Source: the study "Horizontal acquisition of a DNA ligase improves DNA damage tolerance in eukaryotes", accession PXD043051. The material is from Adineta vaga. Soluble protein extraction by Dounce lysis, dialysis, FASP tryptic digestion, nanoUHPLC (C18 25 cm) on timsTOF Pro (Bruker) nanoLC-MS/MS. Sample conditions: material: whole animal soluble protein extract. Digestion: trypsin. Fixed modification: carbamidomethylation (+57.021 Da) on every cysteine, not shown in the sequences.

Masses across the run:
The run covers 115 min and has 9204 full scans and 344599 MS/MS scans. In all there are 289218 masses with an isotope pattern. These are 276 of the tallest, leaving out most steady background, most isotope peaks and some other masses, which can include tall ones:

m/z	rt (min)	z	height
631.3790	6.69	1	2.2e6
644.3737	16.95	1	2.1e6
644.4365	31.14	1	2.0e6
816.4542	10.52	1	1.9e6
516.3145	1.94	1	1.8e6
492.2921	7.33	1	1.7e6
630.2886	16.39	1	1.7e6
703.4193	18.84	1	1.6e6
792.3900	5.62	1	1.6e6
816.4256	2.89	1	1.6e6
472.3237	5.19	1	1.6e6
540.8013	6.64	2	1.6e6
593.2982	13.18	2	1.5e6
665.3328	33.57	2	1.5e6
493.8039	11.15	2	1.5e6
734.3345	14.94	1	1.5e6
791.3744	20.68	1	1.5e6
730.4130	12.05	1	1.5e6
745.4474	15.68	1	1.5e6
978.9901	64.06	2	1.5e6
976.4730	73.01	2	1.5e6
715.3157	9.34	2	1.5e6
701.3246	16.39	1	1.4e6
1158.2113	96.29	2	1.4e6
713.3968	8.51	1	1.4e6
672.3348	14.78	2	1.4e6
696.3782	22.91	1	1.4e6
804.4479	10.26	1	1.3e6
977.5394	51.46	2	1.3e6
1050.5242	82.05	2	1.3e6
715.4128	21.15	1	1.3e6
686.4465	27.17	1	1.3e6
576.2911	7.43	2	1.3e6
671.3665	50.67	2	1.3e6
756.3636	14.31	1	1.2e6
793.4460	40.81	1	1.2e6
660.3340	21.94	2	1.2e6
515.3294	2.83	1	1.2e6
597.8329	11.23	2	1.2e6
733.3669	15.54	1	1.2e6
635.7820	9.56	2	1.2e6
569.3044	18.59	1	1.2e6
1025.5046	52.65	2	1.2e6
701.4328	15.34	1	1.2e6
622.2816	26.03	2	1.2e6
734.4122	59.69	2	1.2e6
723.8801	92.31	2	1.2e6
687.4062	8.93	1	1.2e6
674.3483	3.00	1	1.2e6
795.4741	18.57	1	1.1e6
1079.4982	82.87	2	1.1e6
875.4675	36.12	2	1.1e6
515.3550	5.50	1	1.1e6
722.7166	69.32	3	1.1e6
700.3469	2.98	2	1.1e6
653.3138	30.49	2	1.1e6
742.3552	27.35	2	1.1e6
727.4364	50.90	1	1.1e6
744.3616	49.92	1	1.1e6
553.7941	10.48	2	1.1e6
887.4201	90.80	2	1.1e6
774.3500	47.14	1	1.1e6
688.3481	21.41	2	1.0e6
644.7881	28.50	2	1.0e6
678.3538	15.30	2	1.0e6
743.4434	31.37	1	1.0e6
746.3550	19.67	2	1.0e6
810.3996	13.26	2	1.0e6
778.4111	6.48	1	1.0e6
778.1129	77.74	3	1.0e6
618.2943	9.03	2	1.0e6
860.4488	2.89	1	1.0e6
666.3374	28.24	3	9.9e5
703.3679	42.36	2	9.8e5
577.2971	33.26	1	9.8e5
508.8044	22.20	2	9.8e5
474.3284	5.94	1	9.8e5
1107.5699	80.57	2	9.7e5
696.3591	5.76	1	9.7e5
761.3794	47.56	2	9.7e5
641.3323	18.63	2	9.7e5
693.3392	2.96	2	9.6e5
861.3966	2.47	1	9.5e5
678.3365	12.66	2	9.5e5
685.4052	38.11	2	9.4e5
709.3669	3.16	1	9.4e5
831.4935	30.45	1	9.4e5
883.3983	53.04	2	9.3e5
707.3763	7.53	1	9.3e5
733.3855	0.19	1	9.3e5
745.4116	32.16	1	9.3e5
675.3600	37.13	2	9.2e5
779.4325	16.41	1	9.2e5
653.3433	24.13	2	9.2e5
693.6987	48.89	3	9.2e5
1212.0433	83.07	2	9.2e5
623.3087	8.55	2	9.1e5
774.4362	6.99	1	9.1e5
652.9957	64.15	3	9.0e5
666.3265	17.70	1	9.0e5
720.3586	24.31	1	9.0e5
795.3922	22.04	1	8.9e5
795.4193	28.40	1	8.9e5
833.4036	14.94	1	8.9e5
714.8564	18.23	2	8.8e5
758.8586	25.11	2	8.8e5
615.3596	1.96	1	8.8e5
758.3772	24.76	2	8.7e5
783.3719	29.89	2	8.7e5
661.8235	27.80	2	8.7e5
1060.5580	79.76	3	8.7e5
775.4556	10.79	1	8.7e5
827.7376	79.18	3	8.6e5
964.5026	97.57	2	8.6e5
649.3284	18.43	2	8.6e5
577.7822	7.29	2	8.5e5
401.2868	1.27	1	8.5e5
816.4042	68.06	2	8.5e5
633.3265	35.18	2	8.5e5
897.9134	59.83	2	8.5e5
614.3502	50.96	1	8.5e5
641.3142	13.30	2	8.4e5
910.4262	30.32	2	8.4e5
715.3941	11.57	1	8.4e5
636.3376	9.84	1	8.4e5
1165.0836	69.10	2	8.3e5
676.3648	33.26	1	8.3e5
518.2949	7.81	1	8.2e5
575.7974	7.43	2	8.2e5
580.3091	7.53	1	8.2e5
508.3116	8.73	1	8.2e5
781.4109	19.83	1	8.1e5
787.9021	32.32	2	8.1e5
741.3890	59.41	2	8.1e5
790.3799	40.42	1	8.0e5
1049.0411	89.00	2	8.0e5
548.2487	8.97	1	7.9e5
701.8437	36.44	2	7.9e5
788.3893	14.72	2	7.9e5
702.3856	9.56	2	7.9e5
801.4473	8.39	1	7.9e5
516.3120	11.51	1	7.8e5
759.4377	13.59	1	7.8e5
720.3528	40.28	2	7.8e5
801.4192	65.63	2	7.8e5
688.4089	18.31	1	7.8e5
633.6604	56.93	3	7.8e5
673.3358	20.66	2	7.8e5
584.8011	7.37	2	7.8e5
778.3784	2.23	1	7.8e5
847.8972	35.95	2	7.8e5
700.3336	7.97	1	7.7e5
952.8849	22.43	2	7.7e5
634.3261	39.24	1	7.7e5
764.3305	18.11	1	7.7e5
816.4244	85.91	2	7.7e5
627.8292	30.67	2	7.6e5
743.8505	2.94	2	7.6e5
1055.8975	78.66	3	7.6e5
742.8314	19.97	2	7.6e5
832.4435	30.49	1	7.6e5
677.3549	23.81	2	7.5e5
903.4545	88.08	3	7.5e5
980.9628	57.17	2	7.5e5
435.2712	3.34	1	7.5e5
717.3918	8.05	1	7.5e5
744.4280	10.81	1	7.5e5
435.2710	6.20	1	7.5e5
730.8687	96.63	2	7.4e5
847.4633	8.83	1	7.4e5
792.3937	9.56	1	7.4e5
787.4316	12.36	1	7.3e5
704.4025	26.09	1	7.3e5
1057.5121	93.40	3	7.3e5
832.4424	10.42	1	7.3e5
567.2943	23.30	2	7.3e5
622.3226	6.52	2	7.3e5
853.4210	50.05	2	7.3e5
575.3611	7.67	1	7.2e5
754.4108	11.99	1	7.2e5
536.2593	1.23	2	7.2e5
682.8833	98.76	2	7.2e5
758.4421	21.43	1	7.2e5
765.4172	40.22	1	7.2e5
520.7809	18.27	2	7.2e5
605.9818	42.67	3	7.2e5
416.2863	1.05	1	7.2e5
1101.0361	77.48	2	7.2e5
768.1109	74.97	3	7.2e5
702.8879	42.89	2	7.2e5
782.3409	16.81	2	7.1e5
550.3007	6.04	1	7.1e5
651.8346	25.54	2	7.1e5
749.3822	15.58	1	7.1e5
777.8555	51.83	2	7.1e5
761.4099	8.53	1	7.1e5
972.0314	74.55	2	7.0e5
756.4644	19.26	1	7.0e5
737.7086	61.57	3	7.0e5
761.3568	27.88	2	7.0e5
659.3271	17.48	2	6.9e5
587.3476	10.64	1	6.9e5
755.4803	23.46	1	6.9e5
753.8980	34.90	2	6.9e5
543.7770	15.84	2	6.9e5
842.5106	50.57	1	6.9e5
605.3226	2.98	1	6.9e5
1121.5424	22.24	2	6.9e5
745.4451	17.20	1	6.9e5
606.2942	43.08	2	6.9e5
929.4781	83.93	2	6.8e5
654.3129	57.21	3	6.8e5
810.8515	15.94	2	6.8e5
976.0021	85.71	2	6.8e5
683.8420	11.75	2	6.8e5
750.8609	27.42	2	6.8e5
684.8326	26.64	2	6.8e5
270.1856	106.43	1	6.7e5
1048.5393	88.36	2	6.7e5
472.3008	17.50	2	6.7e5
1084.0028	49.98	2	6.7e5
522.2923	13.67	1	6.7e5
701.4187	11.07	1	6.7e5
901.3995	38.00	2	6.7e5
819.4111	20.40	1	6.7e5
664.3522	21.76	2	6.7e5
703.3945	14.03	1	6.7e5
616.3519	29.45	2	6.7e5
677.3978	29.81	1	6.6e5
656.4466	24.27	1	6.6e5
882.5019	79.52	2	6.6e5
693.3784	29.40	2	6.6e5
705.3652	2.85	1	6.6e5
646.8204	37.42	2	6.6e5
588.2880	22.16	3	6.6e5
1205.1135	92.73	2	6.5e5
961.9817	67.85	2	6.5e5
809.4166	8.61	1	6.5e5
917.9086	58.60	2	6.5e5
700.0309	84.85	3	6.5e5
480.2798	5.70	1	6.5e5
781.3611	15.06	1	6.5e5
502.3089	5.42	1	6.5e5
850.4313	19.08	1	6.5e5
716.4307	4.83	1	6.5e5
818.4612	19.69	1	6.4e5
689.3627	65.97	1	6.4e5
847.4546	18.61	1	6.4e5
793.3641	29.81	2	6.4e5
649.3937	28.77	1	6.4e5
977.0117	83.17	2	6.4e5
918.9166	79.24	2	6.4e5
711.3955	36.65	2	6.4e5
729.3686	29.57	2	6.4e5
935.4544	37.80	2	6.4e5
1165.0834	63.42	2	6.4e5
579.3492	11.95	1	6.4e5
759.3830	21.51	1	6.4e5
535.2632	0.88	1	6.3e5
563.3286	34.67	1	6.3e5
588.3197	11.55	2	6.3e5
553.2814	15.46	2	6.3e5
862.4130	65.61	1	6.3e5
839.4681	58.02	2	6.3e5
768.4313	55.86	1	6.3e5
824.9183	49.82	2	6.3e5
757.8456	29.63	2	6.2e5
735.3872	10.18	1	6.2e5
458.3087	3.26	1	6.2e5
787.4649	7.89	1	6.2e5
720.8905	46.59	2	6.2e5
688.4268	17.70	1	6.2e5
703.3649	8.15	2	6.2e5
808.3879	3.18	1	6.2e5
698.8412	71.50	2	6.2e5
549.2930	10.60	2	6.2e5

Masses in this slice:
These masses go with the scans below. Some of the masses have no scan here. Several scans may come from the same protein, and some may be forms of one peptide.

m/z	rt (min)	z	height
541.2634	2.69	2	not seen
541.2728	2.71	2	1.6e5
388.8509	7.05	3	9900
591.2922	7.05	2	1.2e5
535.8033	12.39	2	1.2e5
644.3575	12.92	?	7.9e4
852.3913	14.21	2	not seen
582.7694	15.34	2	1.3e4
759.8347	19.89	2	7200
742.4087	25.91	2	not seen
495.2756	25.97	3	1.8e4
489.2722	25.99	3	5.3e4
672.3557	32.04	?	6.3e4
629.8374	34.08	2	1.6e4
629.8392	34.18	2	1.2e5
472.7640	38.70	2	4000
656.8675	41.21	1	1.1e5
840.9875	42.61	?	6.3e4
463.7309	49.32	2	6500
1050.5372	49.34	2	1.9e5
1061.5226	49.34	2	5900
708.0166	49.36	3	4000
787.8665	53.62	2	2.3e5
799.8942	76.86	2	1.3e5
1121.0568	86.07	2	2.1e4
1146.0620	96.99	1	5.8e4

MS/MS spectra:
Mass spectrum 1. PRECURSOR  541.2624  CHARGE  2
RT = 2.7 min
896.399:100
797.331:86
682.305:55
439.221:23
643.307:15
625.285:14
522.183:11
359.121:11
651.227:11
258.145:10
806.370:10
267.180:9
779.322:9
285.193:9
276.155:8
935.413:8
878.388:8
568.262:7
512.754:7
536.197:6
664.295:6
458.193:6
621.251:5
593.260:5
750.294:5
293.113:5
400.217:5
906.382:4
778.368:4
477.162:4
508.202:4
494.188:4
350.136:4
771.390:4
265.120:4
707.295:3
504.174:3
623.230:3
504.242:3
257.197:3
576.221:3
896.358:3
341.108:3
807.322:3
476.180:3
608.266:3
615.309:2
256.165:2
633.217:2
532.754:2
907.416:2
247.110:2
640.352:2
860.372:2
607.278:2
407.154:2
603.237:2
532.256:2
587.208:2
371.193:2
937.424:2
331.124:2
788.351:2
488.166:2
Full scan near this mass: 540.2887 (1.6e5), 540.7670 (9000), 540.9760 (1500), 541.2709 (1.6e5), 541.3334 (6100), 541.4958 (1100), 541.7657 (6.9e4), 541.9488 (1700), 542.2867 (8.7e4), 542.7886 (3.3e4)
Labelled peaks: 276.155 [y2+], 439.221 [y3+], 568.262 [y4+], 625.285 [y5+], 682.305 [y6+], 797.331 [y7+], 896.399 [y8+], 512.754 [y9++], 285.193 [b3+], 400.217 [b4+], 643.307 [b7+], 806.370 [b8+], 935.413 [b9+], 258.145 [y2-H2O+], 607.278 [y5-H2O+], 608.266 [y5-NH3+], 664.295 [y6-H2O+], 779.322 [y7-H2O+], 878.388 [y8-H2O+], 504.242 [y9-NH3++], 267.180 [b3-H2O+], 788.351 [b8-H2O+], 257.197 [a3+], 615.309 [a7+], 907.416 [a9+], 532.256 [p-H2O++], 532.754 [p-NH3++], 265.120 [int(EY-CO)], 293.113 [int(EY)], 350.136 [int(GEY)], 359.121 [int(DGGE)], 407.154 [int(GGEY)]
Peptide matches:
  GKVDGGEYEK: 99%

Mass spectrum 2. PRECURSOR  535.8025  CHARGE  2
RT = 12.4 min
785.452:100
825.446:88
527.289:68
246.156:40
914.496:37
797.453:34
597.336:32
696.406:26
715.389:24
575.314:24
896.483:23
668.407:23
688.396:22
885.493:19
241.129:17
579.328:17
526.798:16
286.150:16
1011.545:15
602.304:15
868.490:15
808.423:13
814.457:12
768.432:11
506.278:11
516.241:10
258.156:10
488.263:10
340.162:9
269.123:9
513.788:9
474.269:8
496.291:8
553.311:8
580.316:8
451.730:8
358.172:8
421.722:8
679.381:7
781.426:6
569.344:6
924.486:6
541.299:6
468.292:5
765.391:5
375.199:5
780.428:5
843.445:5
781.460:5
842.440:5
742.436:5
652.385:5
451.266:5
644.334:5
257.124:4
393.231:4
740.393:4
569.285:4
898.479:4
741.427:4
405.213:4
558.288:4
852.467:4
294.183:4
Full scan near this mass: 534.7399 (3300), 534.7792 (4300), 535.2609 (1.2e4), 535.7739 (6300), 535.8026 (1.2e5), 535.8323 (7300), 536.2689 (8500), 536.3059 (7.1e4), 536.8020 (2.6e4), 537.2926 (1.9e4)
Labelled peaks: 246.156 [y2+], 375.199 [y3+], 474.269 [y4+], 575.314 [y5+], 688.396 [y6+], 785.452 [y7+], 393.231 [y7++], 914.496 [y8+], 286.150 [b2+], 496.291 [b4+], 597.336 [b5+], 696.406 [b6+], 825.446 [b7+], 896.483 [b8+], 358.172 [y3-NH3+], 558.288 [y5-NH3+], 768.432 [y7-NH3+], 269.123 [b2-NH3+], 579.328 [b5-H2O+], 679.381 [b6-NH3+], 808.423 [b7-NH3+], 258.156 [a2+], 468.292 [a4+], 569.344 [a5+], 668.407 [a6+], 797.453 [a7+], 868.490 [a8+], 526.798 [p-H2O++], 527.289 [p-NH3++]
Peptide matches:
  REPLTVEAR: 99%

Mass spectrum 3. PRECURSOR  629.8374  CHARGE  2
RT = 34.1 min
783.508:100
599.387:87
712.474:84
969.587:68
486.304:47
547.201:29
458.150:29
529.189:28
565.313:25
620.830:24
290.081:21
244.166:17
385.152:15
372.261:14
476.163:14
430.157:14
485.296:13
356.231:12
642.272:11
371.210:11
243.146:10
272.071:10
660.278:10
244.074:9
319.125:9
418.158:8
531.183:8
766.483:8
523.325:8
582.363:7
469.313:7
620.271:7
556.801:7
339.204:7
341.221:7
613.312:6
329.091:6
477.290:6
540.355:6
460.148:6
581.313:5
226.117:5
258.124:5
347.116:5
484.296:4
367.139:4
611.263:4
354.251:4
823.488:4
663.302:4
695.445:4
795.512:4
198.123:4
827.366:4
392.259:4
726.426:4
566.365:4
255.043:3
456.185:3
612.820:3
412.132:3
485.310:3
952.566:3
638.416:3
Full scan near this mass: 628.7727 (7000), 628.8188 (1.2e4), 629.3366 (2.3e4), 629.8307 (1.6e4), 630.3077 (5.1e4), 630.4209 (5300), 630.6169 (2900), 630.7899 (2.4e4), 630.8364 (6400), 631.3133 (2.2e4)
Labelled peaks: 244.166 [y2+], 372.261 [y3+], 486.304 [y4+], 599.387 [y5+], 712.474 [y6+], 783.508 [y7+], 392.259 [y7++], 969.587 [y8+], 485.296 [y8++], 565.313 [y9++], 290.081 [b2+], 476.163 [b3+], 547.201 [b4+], 660.278 [b5+], 354.251 [y3-H2O+], 582.363 [y5-NH3+], 695.445 [y6-NH3+], 766.483 [y7-NH3+], 952.566 [y8-NH3+], 556.801 [y9-NH3++], 272.071 [b2-H2O+], 458.150 [b3-H2O+], 529.189 [b4-H2O+], 642.272 [b5-H2O+], 620.830 [p-H2O++], 243.146 [int(NK)], 258.124 [int(WA)], 319.125 [int(CW-CO)], 341.221 [int(ILN)], 347.116 [int(CW)], 356.231 [int(LNK)], 371.210 [int(WAI)], 469.313 [int(ILNK)], 484.296 [int(WAIL)]
Peptide matches:
  ECWAILNKPK: 99%

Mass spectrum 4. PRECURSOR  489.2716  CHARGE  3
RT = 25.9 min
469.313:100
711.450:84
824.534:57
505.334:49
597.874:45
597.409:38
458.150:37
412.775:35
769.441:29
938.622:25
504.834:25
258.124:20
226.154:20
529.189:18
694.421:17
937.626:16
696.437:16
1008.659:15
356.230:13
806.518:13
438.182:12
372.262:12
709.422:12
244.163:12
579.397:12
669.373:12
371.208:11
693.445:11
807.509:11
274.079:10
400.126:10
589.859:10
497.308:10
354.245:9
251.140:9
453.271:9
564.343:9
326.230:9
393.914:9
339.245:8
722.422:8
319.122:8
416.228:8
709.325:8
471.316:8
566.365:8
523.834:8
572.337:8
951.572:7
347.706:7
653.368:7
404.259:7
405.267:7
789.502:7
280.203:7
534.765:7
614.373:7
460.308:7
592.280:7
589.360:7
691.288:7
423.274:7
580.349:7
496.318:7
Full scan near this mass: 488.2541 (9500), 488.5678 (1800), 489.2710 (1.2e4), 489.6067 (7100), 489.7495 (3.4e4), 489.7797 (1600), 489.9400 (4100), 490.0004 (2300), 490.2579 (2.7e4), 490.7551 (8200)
Labelled peaks: 244.163 [y2+], 372.262 [y3+], 469.313 [y4+], 597.409 [y5+], 711.450 [y6+], 356.230 [y6++], 824.534 [y7+], 412.775 [y7++], 937.626 [y8+], 1008.659 [y9+], 504.834 [y9++], 597.874 [y10++], 458.150 [b3+], 529.189 [b4+], 226.154 [y2-H2O+], 694.421 [y6-NH3+], 807.509 [y7-NH3+], 404.259 [y7-NH3++], 496.318 [y9-NH3++], 589.360 [y10-NH3++], 669.373 [y11-NH3++], 258.124 [int(WA)], 371.208 [int(WAI)], 589.859 [y10-NH3++ iso1]
Peptide matches:
  [Glu->pyro-Glu]-ECWAILNKPKPK: 90%

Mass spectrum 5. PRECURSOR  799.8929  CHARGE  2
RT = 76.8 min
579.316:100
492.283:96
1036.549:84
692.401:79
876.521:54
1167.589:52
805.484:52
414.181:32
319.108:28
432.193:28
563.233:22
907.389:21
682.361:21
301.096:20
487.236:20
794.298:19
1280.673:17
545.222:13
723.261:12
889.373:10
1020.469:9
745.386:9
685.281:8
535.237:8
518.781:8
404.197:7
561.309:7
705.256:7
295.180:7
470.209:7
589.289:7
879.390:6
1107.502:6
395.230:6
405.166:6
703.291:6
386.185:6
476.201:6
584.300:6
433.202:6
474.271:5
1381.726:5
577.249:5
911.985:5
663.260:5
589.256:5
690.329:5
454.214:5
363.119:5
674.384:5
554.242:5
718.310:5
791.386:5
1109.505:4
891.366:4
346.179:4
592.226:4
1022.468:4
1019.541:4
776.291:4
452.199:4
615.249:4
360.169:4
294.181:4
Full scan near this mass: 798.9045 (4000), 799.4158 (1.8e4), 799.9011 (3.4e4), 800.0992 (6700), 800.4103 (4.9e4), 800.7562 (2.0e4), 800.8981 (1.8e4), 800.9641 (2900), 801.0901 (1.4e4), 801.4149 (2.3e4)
Labelled peaks: 294.181 [y2+], 395.230 [y3+], 492.283 [y4+], 579.316 [y5+], 692.401 [y6+], 805.484 [y7+], 876.521 [y8+], 1036.549 [y9+], 518.781 [y9++], 1167.589 [y10+], 584.300 [y10++], 1280.673 [y11+], 1381.726 [y12+], 319.108 [b3+], 432.193 [b4+], 563.233 [b5+], 723.261 [b6+], 794.298 [b7+], 907.389 [b8+], 1020.469 [b9+], 1107.502 [b10+], 474.271 [y4-H2O+], 561.309 [y5-H2O+], 674.384 [y6-H2O+], 682.361 [y12-H2O++], 301.096 [b3-H2O+], 414.181 [b4-H2O+], 545.222 [b5-H2O+], 705.256 [b6-H2O+], 776.291 [b7-H2O+], 889.373 [b8-H2O+], 404.197 [a4+], 535.237 [a5+], 879.390 [a8+], 791.386 [p-NH3++], 346.179 [int(TLM)], 363.119 [int(MCA)], 405.166 [int(LMC)], 476.201 [int(LMCA)]
Peptide matches:
  GCTLMCAILSPTFK: 99%

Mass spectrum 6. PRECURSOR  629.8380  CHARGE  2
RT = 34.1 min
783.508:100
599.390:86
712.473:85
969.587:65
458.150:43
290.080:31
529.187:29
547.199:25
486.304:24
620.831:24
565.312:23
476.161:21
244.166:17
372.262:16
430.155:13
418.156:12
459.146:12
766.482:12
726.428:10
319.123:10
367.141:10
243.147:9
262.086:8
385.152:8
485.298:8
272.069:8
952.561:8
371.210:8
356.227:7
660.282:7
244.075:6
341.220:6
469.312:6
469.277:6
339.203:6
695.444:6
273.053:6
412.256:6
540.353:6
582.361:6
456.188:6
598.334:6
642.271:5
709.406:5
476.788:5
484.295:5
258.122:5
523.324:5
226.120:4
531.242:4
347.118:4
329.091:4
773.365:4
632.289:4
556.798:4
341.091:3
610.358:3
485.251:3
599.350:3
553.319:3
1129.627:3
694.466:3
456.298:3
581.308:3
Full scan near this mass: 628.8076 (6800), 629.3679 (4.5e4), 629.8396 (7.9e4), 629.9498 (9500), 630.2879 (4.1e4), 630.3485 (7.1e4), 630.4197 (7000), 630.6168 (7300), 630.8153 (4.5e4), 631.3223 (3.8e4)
Same precursor as scan 3 and at about the same time. The peaks in common include scan 3's y3+, y4+, y5+, y6+, y7+, y8+, y8++ and y9++.
Labelled peaks: 244.166 [y2+], 372.262 [y3+], 486.304 [y4+], 599.390 [y5+], 712.473 [y6+], 783.508 [y7+], 969.587 [y8+], 485.298 [y8++], 1129.627 [y9+], 565.312 [y9++], 290.080 [b2+], 476.161 [b3+], 547.199 [b4+], 660.282 [b5+], 773.365 [b6+], 469.277 [y4-NH3+], 582.361 [y5-NH3+], 695.444 [y6-NH3+], 766.482 [y7-NH3+], 952.561 [y8-NH3+], 476.788 [y8-NH3++], 556.798 [y9-NH3++], 272.069 [b2-H2O+], 458.150 [b3-H2O+], 529.187 [b4-H2O+], 642.271 [b5-H2O+], 262.086 [a2+], 632.289 [a5+], 620.831 [p-H2O++], 243.147 [int(NK)], 258.122 [int(WA)], 319.123 [int(CW-CO)], 341.220 [int(ILN)], 347.118 [int(CW)], 356.227 [int(LNK)], 371.210 [int(WAI)], 412.256 [int(AILN)], 418.156 [int(CWA)], 469.312 [int(ILNK)], 484.295 [int(WAIL)], 531.242 [int(CWAI)]
Peptide matches:
  ECWAILNKPK: 99%

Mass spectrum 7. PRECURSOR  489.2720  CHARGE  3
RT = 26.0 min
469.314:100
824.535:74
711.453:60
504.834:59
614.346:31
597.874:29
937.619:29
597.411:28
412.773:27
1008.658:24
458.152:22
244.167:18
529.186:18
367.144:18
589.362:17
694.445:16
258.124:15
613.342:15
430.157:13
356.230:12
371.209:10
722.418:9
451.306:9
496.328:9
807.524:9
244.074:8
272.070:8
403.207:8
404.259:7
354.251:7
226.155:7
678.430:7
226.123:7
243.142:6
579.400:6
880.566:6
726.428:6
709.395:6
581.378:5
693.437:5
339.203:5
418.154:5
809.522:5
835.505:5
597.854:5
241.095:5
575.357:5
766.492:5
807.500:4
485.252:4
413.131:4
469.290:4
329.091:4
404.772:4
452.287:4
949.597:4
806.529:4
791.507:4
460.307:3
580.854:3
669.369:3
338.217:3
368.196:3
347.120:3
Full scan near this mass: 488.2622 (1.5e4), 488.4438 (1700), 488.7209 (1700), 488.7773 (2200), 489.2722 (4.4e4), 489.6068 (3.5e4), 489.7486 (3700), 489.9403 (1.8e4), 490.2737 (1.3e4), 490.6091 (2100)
Same precursor as scan 4 and at about the same time. Recurring here: that scan's y6+, y6++, y7+, y7++, y8+, y9+, y9++ and y10++.
Labelled peaks: 244.167 [y2+], 469.314 [y4+], 597.411 [y5+], 711.453 [y6+], 356.230 [y6++], 824.535 [y7+], 412.773 [y7++], 937.619 [y8+], 1008.658 [y9+], 504.834 [y9++], 597.874 [y10++], 272.070 [b2+], 458.152 [b3+], 529.186 [b4+], 226.155 [y2-H2O+], 354.251 [y3-H2O+], 451.306 [y4-H2O+], 452.287 [y4-NH3+], 404.259 [y7-NH3++], 589.362 [y10-NH3++], 669.369 [y11-NH3++], 244.074 [a2+], 430.157 [a3+], 258.124 [int(WA)], 347.120 [int(CW)], 371.209 [int(WAI)], 418.154 [int(CWA)]
Peptide matches:
  [Glu->pyro-Glu]-ECWAILNKPKPK: 90%

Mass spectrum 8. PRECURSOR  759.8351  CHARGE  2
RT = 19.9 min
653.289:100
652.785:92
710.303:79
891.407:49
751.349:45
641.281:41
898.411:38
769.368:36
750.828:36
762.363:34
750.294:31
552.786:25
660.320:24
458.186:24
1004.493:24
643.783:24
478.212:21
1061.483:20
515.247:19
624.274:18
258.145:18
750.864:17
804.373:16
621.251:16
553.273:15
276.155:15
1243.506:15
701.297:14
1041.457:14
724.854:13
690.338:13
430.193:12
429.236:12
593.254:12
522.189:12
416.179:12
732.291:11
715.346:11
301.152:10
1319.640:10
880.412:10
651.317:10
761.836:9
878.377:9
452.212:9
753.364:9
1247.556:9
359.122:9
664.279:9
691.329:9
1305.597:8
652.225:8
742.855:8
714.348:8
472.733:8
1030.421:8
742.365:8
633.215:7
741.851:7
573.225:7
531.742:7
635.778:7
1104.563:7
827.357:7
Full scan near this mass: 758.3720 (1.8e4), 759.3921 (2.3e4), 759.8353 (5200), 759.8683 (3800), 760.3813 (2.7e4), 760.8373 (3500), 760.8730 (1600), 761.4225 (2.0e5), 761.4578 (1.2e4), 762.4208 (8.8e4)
Labelled peaks: -
Peptide matches: unassigned

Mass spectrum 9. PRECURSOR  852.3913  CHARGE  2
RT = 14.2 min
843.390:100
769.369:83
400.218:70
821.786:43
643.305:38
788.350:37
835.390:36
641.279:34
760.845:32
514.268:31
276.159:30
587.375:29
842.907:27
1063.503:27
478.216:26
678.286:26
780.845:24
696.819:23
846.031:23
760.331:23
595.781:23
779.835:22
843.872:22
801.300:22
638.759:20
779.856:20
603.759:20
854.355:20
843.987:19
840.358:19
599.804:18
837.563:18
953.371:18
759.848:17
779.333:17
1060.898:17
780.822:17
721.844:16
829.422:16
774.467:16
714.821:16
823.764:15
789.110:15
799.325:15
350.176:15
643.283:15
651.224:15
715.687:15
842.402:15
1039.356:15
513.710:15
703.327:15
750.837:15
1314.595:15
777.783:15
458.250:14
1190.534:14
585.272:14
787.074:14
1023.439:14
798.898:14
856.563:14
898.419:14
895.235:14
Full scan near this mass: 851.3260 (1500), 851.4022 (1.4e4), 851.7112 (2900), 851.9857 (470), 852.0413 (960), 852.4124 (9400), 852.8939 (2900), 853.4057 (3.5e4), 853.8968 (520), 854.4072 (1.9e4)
Labelled peaks: -
Peptide matches: none found

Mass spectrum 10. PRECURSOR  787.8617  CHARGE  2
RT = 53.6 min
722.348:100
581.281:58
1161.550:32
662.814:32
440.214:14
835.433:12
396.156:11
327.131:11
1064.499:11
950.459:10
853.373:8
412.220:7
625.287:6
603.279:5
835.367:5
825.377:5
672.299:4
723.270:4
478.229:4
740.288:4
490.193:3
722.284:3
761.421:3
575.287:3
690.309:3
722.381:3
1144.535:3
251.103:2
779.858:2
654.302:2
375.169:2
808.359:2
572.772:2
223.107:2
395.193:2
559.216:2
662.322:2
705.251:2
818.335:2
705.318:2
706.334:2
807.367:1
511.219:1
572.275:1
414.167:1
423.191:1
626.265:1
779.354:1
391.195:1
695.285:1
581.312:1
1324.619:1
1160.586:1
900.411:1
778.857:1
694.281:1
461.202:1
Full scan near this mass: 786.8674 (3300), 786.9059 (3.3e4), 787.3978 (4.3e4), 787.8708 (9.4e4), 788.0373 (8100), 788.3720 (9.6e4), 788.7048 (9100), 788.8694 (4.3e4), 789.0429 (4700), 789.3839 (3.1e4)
Labelled peaks: 391.195 [y3+], 478.229 [y4+], 722.348 [y6+], 835.433 [y7+], 950.459 [y8+], 1064.499 [y9+], 1161.550 [y10+], 581.281 [y10++], 1324.619 [y11+], 662.814 [y11++], 706.334 [y12++], 251.103 [b2+], 414.167 [b3+], 511.219 [b4+], 740.288 [b6+], 853.373 [b7+], 461.202 [y4-NH3+], 705.318 [y6-NH3+], 1144.535 [y10-NH3+], 572.275 [y10-H2O++], 572.772 [y10-NH3++], 654.302 [y11-NH3++], 396.156 [b3-H2O+], 722.284 [b6-H2O+], 723.270 [b6-NH3+], 835.367 [b7-H2O+], 223.107 [a2+], 825.377 [a7+], 778.857 [p-H2O++], 779.354 [p-NH3++], 327.131 [int(PND)], 375.169 [int(YPN)], 440.214 [int(PNDI)], 490.193 [int(YPND)], 779.858 [p-NH3++ iso1]
Peptide matches:
  YSYPNDIPFSESR: 99%

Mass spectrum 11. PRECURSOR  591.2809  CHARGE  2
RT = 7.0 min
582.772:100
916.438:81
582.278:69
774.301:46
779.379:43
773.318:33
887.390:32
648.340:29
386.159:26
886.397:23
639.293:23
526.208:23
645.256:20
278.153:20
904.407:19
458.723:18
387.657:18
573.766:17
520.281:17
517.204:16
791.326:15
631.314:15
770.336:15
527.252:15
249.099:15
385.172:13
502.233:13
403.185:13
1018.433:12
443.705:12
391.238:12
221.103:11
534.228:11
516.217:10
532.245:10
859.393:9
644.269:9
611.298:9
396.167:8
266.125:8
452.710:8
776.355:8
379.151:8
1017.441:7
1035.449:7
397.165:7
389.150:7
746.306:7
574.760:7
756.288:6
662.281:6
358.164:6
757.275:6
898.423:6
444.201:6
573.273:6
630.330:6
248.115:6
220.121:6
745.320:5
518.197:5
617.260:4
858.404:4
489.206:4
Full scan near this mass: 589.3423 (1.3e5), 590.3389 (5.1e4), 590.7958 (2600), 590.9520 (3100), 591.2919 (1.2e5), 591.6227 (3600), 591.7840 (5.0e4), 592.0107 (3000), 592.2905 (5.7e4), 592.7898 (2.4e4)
Labelled peaks: 278.153 [y2+], 391.238 [y3+], 520.281 [y4+], 648.340 [y5+], 779.379 [y6+], 916.438 [y7+], 458.723 [y7++], 527.252 [y8++], 266.125 [b2+], 403.185 [b3+], 534.228 [b4+], 662.281 [b5+], 791.326 [b6+], 396.167 [b6++], 904.407 [b7+], 452.710 [b7++], 1035.449 [b8+], 630.330 [y5-H2O+], 631.314 [y5-NH3+], 898.423 [y7-H2O+], 248.115 [b2-H2O+], 249.099 [b2-NH3+], 385.172 [b3-H2O+], 386.159 [b3-NH3+], 516.217 [b4-H2O+], 517.204 [b4-NH3+], 644.269 [b5-H2O+], 645.256 [b5-NH3+], 773.318 [b6-H2O+], 774.301 [b6-NH3+], 387.657 [b6-NH3++], 886.397 [b7-H2O+], 887.390 [b7-NH3+], 443.705 [b7-H2O++], 444.201 [b7-NH3++], 1017.441 [b8-H2O+], 1018.433 [b8-NH3+], 582.278 [p-H2O++], 582.772 [p-NH3++], 389.150 [int(MQE)], 397.165 [int(HMQ)], 502.233 [int(MQEL)], 526.208 [int(HMQE)]
Peptide matches:
  QHHMQELMK: 99%

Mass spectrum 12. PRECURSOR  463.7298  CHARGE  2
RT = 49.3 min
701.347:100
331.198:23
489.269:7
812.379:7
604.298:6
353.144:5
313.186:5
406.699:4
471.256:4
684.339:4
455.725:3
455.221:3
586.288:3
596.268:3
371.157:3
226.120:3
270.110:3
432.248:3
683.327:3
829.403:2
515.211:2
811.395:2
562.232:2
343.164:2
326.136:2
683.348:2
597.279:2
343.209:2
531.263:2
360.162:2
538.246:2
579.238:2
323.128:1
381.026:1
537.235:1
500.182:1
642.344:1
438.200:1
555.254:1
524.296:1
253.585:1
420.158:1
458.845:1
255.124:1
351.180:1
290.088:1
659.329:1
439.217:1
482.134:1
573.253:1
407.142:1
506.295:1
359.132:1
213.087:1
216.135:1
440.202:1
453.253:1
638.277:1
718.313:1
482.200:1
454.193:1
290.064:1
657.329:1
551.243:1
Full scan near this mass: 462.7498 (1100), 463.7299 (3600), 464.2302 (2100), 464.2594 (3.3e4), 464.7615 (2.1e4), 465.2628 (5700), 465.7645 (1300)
Labelled peaks: 331.198 [y3+], 432.248 [y4+], 489.269 [y5+], 604.298 [y6+], 701.347 [y7+], 351.180 [y7++], 829.403 [y8+], 226.120 [b2+], 438.200 [b4+], 596.268 [b6+], 216.135 [y2-H2O+], 313.186 [y3-H2O+], 471.256 [y5-H2O+], 586.288 [y6-H2O+], 683.327 [y7-H2O+], 811.395 [y8-H2O+], 812.379 [y8-NH3+], 406.699 [y8-NH3++], 579.238 [b6-NH3+], 455.221 [p-NH3++], 213.087 [int(PD)], 270.110 [int(PDG)], 343.164 [int(GTPS)], 371.157 [int(PDGT)], 455.725 [p-NH3++ iso1]
Peptide matches:
  PQPDGTPSK: 99%

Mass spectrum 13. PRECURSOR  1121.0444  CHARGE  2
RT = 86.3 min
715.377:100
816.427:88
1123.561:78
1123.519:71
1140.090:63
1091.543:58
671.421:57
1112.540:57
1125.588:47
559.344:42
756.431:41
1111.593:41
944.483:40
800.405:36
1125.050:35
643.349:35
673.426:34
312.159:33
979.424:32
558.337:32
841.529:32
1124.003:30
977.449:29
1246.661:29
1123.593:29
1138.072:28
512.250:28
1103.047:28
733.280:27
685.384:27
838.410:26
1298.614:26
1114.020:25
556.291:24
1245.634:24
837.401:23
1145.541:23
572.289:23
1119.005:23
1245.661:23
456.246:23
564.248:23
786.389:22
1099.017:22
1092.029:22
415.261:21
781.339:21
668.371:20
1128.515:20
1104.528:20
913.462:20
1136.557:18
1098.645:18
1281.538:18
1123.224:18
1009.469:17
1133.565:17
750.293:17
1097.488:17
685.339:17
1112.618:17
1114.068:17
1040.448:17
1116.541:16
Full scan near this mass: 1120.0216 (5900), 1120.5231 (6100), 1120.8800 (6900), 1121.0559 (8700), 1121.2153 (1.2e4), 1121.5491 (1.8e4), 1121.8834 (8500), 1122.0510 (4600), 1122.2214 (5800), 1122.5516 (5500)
Labelled peaks: -
Peptide matches: none found

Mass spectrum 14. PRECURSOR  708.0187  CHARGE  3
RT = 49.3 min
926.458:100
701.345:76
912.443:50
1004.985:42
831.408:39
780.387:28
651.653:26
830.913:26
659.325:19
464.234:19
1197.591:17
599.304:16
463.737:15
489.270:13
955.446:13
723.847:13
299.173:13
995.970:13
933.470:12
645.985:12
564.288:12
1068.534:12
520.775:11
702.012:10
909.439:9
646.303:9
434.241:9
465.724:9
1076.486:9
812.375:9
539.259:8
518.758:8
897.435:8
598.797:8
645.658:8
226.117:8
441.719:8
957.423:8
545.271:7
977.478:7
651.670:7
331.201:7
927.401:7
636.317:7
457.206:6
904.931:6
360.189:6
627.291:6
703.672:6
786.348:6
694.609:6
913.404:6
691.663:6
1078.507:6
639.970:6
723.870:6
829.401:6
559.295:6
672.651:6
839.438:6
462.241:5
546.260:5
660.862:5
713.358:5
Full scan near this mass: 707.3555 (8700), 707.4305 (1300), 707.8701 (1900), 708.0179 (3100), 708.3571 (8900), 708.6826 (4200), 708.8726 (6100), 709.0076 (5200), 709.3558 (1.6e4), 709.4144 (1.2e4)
Against scan 12, the neutral mass is about 1195.59 Da heavier. The peaks in common include scan 12's y3+, y5+, y7+ and y8+.
Labelled peaks: 331.201 [y3+], 489.270 [y5+], 701.345 [y7+], 829.401 [y8+], 926.458 [y9+], 463.737 [y9++], 723.847 [y13++], 780.387 [y14++], 830.913 [y15++], 912.443 [y16++], 1004.985 [y18++], 299.173 [b3+], 462.241 [b4+], 955.446 [b8+], 1068.534 [b9+], 812.375 [y8-NH3+], 909.439 [y9-NH3+], 518.758 [y10-H2O++], 995.970 [y18-H2O++], 545.271 [b5-H2O+], 546.260 [b5-NH3+], 434.241 [a4+], 702.012 [p-H2O+++], 226.117 [int(QP)], 831.408 [y15++ iso1]
Peptide matches:
  IGQYTIEQIQPQPDGTPSK and a sodium ion in place of a proton (+21.982 Da), position not fixed by the fragments: 90%

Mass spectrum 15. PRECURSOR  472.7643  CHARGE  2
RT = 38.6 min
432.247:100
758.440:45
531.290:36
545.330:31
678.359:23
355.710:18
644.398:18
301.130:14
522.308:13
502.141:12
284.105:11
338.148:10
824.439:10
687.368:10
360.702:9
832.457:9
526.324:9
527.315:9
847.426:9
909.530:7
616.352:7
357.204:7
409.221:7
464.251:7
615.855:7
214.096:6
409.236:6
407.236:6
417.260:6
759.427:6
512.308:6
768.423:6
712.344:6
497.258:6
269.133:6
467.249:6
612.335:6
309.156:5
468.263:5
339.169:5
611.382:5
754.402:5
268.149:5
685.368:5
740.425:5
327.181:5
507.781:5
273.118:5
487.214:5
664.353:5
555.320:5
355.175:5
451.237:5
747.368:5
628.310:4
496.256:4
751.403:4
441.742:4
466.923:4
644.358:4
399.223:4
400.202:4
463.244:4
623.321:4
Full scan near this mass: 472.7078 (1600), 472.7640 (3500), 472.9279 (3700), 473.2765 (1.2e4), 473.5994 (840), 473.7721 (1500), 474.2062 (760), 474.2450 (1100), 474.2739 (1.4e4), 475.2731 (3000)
Labelled peaks: 432.247 [y4+], 545.330 [y5+], 644.398 [y6+], 758.440 [y7+], 301.130 [b2+], 400.202 [b3+], 527.315 [y5-H2O+], 740.425 [y7-H2O+], 284.105 [b2-NH3+], 496.256 [b4-NH3+], 464.251 [p-NH3++], 399.223 [int(IPST)]
Peptide matches:
  WNVIPSTK: 75%

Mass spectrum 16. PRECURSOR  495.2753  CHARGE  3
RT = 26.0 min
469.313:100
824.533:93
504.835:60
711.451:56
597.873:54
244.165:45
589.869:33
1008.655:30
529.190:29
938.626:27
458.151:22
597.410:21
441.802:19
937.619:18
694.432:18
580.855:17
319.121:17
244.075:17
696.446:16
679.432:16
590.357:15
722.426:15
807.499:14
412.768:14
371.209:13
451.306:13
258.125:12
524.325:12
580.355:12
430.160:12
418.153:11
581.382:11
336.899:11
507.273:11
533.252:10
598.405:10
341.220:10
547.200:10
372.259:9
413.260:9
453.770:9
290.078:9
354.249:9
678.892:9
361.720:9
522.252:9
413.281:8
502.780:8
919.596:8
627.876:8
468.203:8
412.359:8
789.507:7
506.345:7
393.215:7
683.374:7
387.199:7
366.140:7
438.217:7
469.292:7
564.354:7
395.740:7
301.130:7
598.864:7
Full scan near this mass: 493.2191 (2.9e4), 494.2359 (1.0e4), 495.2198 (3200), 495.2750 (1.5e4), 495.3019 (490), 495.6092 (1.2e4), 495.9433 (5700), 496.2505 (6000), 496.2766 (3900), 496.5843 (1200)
Against scan 7, this peptide measures about 18.01 Da heavier. The peaks in common include scan 7's y5+, y6+, y7+, y7++, y8+, y9+, y9++ and y10++. Moved by the same mass: that scan's b2+ to 290.078, b4+ to 547.200.
Labelled peaks: 244.165 [y2+], 372.259 [y3+], 469.313 [y4+], 597.410 [y5+], 711.451 [y6+], 824.533 [y7+], 412.768 [y7++], 937.619 [y8+], 1008.655 [y9+], 504.835 [y9++], 597.873 [y10++], 290.078 [b2+], 547.200 [b4+], 354.249 [y3-H2O+], 451.306 [y4-H2O+], 694.432 [y6-NH3+], 807.499 [y7-NH3+], 458.151 [b3-H2O+], 529.190 [b4-H2O+], 258.125 [int(WA)], 341.220 [int(ILN)], 371.209 [int(WAI)], 418.153 [int(CWA)]
Peptide matches:
  ECWAILNKPKPK: 99%

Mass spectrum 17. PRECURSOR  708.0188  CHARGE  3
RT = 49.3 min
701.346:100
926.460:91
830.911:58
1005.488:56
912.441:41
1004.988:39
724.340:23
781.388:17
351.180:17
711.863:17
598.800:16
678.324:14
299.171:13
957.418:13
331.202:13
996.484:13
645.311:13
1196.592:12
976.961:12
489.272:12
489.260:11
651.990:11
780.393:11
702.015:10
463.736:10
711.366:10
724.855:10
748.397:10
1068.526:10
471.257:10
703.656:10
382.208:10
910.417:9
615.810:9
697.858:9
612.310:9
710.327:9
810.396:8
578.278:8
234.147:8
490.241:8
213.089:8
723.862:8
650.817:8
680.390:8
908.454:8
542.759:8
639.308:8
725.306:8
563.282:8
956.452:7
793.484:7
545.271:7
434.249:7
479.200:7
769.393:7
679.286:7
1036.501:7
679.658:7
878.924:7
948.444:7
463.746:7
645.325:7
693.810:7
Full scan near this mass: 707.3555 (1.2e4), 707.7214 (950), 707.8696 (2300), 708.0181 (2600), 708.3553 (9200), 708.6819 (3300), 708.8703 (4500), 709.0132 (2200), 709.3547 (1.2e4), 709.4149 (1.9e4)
Same precursor as scan 14 and at about the same time. Shared peaks include scan 14's y5+, y7+, y9+, y9++, y14++, y15++, y16++ and y18++.
Labelled peaks: 234.147 [y2+], 331.202 [y3+], 489.272 [y5+], 701.346 [y7+], 351.180 [y7++], 926.460 [y9+], 463.736 [y9++], 780.393 [y14++], 830.911 [y15++], 912.441 [y16++], 1004.988 [y18++], 299.171 [b3+], 563.282 [b5+], 1068.526 [b9+], 1196.592 [b10+], 471.257 [y5-H2O+], 908.454 [y9-H2O+], 1036.501 [y10-H2O+], 996.484 [y18-NH3++], 545.271 [b5-H2O+], 702.015 [p-H2O+++], 213.089 [int(PD)], 1005.488 [y18++ iso1]
Peptide matches:
  IGQYTIEQIQPQPDGTPSK and a sodium ion in place of a proton (+21.982 Da), position not fixed by the fragments: 90%

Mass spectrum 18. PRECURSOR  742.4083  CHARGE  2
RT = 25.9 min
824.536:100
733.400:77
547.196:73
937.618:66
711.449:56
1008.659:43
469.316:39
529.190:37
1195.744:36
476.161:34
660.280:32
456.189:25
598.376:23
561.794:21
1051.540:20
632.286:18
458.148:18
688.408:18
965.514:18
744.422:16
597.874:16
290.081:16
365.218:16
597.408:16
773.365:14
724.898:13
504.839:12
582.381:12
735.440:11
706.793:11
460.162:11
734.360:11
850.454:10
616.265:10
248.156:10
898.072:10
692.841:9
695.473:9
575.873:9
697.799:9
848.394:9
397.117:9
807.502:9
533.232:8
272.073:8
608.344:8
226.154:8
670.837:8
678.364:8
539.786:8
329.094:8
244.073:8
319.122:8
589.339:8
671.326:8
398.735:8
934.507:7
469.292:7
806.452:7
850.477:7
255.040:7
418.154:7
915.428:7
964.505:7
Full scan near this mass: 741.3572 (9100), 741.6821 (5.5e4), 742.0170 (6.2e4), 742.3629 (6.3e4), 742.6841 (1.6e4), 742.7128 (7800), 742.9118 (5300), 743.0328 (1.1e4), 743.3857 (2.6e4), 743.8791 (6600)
The same neutral mass as scan 16, in a different charge state and at about the same time. Shared peaks include that scan's y4+, y5+, y6+, y7+, y8+, y9+, y9++ and y10++.
Labelled peaks: 469.316 [y4+], 597.408 [y5+], 711.449 [y6+], 824.536 [y7+], 937.618 [y8+], 1008.659 [y9+], 504.839 [y9++], 597.874 [y10++], 290.081 [b2+], 476.161 [b3+], 547.196 [b4+], 660.280 [b5+], 773.365 [b6+], 226.154 [y2-H2O+], 807.502 [y7-NH3+], 272.073 [b2-H2O+], 458.148 [b3-H2O+], 529.190 [b4-H2O+], 632.286 [a5+], 733.400 [p-H2O++], 418.154 [int(CWA)], 598.376 [y10++ iso1]
Peptide matches:
  ECWAILNKPKPK: 99%

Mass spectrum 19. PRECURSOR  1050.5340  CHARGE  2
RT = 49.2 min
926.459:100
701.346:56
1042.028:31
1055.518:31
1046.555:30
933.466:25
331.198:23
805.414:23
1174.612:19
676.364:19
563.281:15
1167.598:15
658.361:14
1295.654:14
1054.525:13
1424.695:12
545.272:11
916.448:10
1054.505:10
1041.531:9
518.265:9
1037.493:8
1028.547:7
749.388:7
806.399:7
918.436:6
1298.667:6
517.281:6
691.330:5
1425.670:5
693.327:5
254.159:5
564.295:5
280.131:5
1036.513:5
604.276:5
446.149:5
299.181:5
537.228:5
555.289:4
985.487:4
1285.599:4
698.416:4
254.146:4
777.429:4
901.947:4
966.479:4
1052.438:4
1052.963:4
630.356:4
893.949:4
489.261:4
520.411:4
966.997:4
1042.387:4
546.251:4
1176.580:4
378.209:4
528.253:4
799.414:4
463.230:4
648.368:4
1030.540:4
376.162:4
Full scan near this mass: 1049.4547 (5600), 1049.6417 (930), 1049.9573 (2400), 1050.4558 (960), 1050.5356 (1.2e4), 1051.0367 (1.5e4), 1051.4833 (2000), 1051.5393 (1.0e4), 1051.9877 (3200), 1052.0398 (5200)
Against scan 14, the neutral mass is about 21.98 Da lighter. Recurring here: scan 14's y3+, y5+, y7+ and y9+. Shifted by that mass: scan 14's b8+ to 933.466, b9+ to 1046.555.
Labelled peaks: 331.198 [y3+], 489.261 [y5+], 701.346 [y7+], 926.459 [y9+], 1054.525 [y10+], 1167.598 [y11+], 1295.654 [y12+], 1424.695 [y13+], 563.281 [b5+], 676.364 [b6+], 805.414 [b7+], 933.466 [b8+], 1046.555 [b9+], 1174.612 [b10+], 1036.513 [y10-H2O+], 1037.493 [y10-NH3+], 985.487 [y18-NH3++], 545.272 [b5-H2O+], 546.251 [b5-NH3+], 658.361 [b6-H2O+], 916.448 [b8-NH3+], 1028.547 [b9-H2O+], 648.368 [a6+], 1041.531 [p-H2O++], 1042.028 [p-NH3++]
Peptide matches:
  IGQYTIEQIQPQPDGTPSK: 99%

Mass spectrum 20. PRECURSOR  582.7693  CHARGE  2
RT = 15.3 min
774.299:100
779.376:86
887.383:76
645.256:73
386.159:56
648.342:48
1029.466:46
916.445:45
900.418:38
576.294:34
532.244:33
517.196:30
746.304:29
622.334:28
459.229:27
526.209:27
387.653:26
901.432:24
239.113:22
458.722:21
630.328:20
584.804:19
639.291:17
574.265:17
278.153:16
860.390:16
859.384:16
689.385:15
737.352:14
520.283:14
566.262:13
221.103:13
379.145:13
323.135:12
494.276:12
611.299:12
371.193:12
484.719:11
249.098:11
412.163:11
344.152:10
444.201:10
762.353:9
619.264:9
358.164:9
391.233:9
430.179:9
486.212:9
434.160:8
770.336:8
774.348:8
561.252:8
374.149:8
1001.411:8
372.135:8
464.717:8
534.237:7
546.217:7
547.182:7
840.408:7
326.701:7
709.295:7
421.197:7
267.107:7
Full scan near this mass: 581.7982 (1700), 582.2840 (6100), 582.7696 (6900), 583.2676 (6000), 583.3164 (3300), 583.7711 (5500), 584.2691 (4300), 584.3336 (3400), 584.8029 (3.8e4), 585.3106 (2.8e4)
Against scan 11, this peptide measures about 17.02 Da lighter. The peaks in common include that scan's y2+, y3+, y4+, y5+, y6+, y7+ and y7++. Moved by the same mass: that scan's b2+ to 249.098, b3+ to 386.159, b4+ to 517.196, b5+ to 645.256, b6+ to 774.299.
Labelled peaks: 278.153 [y2+], 391.233 [y3+], 520.283 [y4+], 648.342 [y5+], 779.376 [y6+], 916.445 [y7+], 458.722 [y7++], 249.098 [b2+], 386.159 [b3+], 517.196 [b4+], 645.256 [b5+], 323.135 [b5++], 774.299 [b6+], 387.653 [b6++], 887.383 [b7+], 444.201 [b7++], 630.328 [y5-H2O+], 762.353 [y6-NH3+], 379.145 [b6-NH3++], 1001.411 [b8-NH3+], 221.103 [a2+], 358.164 [a3+], 746.304 [a6+], 859.384 [a7+], 574.265 [p-NH3++], 371.193 [int(QEL)], 526.209 [int(HMQE)], 860.390 [a7+ iso1]
Peptide matches:
  [Gln->pyro-Glu]-QHHMQELMK: 99%

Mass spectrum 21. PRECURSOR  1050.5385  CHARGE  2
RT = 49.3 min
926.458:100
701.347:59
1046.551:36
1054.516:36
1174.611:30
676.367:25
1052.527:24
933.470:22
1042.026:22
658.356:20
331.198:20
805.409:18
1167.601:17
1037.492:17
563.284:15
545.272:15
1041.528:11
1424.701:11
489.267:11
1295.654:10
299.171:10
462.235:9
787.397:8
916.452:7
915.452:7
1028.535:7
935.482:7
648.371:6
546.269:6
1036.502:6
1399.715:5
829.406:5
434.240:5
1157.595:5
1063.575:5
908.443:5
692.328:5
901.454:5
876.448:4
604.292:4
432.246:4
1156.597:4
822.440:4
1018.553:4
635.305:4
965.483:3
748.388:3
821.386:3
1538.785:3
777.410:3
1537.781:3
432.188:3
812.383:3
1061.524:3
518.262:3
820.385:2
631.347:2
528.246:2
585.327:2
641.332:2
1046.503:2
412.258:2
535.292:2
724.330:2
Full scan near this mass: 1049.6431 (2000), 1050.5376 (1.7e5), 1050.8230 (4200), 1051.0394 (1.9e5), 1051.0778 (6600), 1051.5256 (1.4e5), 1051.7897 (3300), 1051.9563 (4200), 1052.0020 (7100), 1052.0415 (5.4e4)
The same precursor as scan 19 and at about the same time. Recurring here: that scan's y3+, y5+, y7+, y9+, y10+, y11+, y12+ and y13+.
Labelled peaks: 331.198 [y3+], 432.246 [y4+], 489.267 [y5+], 604.292 [y6+], 701.347 [y7+], 829.406 [y8+], 926.458 [y9+], 1054.516 [y10+], 1167.601 [y11+], 1295.654 [y12+], 1424.701 [y13+], 1537.781 [y14+], 901.454 [y16++], 965.483 [y17++], 299.171 [b3+], 462.235 [b4+], 563.284 [b5+], 676.367 [b6+], 805.409 [b7+], 933.470 [b8+], 1046.551 [b9+], 1174.611 [b10+], 1399.715 [b12+], 812.383 [y8-NH3+], 908.443 [y9-H2O+], 1036.502 [y10-H2O+], 1037.492 [y10-NH3+], 545.272 [b5-H2O+], 658.356 [b6-H2O+], 787.397 [b7-H2O+], 915.452 [b8-H2O+], 1028.535 [b9-H2O+], 1156.597 [b10-H2O+], 1157.595 [b10-NH3+], 434.240 [a4+], 535.292 [a5+], 648.371 [a6+], 777.410 [a7+], 1018.553 [a9+], 1041.528 [p-H2O++], 1042.026 [p-NH3++], 916.452 [b8-H2O+ iso1], 1538.785 [y14+ iso1]
Peptide matches:
  IGQYTIEQIQPQPDGTPSK: 99%

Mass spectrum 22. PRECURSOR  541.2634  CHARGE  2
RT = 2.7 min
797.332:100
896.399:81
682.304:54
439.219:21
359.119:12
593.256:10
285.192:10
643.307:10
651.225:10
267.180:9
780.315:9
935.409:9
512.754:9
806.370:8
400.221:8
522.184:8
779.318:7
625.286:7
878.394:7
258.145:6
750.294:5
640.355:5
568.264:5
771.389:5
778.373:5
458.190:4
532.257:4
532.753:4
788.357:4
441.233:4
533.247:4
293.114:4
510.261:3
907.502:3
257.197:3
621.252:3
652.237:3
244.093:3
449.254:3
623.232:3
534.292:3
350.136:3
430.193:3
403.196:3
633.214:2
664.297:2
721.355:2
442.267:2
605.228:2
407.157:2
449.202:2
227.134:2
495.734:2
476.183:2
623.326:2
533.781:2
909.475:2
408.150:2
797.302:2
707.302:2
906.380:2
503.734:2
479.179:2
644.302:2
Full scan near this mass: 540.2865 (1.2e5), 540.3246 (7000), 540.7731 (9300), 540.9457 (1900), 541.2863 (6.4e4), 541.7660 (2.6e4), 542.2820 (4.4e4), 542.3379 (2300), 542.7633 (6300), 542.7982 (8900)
The same precursor as scan 1 and at about the same time. The peaks in common include that scan's b9+, y3+, y4+, y5+, y6+, y7+, y8+ and y9++.
Labelled peaks: 439.219 [y3+], 568.264 [y4+], 625.286 [y5+], 682.304 [y6+], 797.332 [y7+], 896.399 [y8+], 512.754 [y9++], 285.192 [b3+], 400.221 [b4+], 643.307 [b7+], 806.370 [b8+], 935.409 [b9+], 258.145 [y2-H2O+], 664.297 [y6-H2O+], 779.318 [y7-H2O+], 780.315 [y7-NH3+], 878.394 [y8-H2O+], 267.180 [b3-H2O+], 788.357 [b8-H2O+], 257.197 [a3+], 778.373 [a8+], 532.257 [p-H2O++], 532.753 [p-NH3++], 244.093 [int(GGE)], 293.114 [int(EY)], 350.136 [int(GEY)], 359.119 [int(DGGE)], 407.157 [int(GGEY)], 479.179 [int(GEYE)]
Peptide matches:
  GKVDGGEYEK: 99%

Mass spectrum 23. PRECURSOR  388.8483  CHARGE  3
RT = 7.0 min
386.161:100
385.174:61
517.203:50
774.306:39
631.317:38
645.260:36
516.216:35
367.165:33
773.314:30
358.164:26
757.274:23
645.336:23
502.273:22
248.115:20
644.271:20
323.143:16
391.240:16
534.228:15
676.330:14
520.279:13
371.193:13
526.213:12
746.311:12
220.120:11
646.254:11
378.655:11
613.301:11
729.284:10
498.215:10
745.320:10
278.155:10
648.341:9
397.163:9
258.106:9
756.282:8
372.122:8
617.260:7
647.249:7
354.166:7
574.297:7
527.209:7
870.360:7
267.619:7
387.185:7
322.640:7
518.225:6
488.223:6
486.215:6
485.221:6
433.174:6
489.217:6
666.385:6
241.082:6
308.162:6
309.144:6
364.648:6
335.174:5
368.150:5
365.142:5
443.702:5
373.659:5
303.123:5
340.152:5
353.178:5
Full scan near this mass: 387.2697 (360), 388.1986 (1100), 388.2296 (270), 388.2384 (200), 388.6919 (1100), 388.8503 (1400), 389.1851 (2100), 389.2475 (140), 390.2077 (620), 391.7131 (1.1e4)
Same neutral mass as scan 20, in a different charge state, but 8 min earlier. Recurring here: that scan's b3+, b4+, b5+, b6+, y2+, y3+, y4+ and y5+.
Labelled peaks: 278.155 [y2+], 391.240 [y3+], 520.279 [y4+], 648.341 [y5+], 386.161 [b3+], 517.203 [b4+], 645.260 [b5+], 774.306 [b6+], 502.273 [y4-H2O+], 631.317 [y5-NH3+], 368.150 [b3-H2O+], 756.282 [b6-H2O+], 757.274 [b6-NH3+], 378.655 [b6-H2O++], 870.360 [b7-NH3+], 358.164 [a3+], 746.311 [a6+], 371.193 [int(QEL)], 526.213 [int(HMQE)], 534.228 [int(HHMQ)]
Peptide matches:
  [Gln->pyro-Glu]-QHHMQELMK: 98%

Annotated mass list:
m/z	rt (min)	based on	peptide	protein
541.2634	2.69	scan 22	GKVDGGEYEK	Uncharacterized protein (A0A813QQ19)
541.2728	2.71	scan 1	GKVDGGEYEK	Uncharacterized protein (A0A813QQ19)
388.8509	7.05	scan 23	[Gln->pyro-Glu]-QHHMQELMK	Uncharacterized protein (A0A813QQ19)
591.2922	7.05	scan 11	QHHMQELMK	Uncharacterized protein (A0A813QQ19)
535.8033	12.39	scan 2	REPLTVEAR	Uncharacterized protein (A0A813QQ19)
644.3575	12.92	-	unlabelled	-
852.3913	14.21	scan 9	unlabelled	-
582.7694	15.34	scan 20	[Gln->pyro-Glu]-QHHMQELMK	Uncharacterized protein (A0A813QQ19)
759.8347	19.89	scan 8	unlabelled	-
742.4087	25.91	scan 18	ECWAILNKPKPK	Uncharacterized protein (A0A813QQ19)
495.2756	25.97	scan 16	ECWAILNKPKPK	Uncharacterized protein (A0A813QQ19)
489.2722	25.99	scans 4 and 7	[Glu->pyro-Glu]-ECWAILNKPKPK	Uncharacterized protein (A0A813QQ19)
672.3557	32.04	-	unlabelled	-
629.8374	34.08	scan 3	ECWAILNKPK	Uncharacterized protein (A0A813QQ19)
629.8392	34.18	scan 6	ECWAILNKPK	Uncharacterized protein (A0A813QQ19)
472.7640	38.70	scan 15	WNVIPSTK (uncertain)	Uncharacterized protein (A0A813QQ19), if the peptide is right
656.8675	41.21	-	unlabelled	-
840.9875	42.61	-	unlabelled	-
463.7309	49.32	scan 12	PQPDGTPSK	Uncharacterized protein (A0A813QQ19)
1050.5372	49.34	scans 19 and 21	IGQYTIEQIQPQPDGTPSK	Uncharacterized protein (A0A813QQ19)
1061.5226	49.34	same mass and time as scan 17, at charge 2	IGQYTIEQIQPQPDGTPSK + a sodium ion in place of a proton (+21.982 Da) (site open)	Uncharacterized protein (A0A813QQ19)
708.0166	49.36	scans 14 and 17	IGQYTIEQIQPQPDGTPSK, carrying a sodium ion in place of a proton (+21.982 Da) at an undetermined site	Uncharacterized protein (A0A813QQ19)
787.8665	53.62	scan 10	YSYPNDIPFSESR	Uncharacterized protein (A0A813QQ19)
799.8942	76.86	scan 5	GCTLMCAILSPTFK	Uncharacterized protein (A0A813QQ19)
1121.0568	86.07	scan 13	unlabelled	-
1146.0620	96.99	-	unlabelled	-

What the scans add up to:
- Scans 1, 2, 3, 4, 5, 6, 7, 10, 11, 12, 14, 16, 17, 18, 19, 20, 21, 22 and 23: 9 peptides of Uncharacterized protein (EDS130_LOCUS3337, A0A813QQ19, Adineta ricciae). These scans cover residues 375-388, 436-476, 636-645, 703-711 and 786-797 of its 843 residues. Scan 15 may belong here too.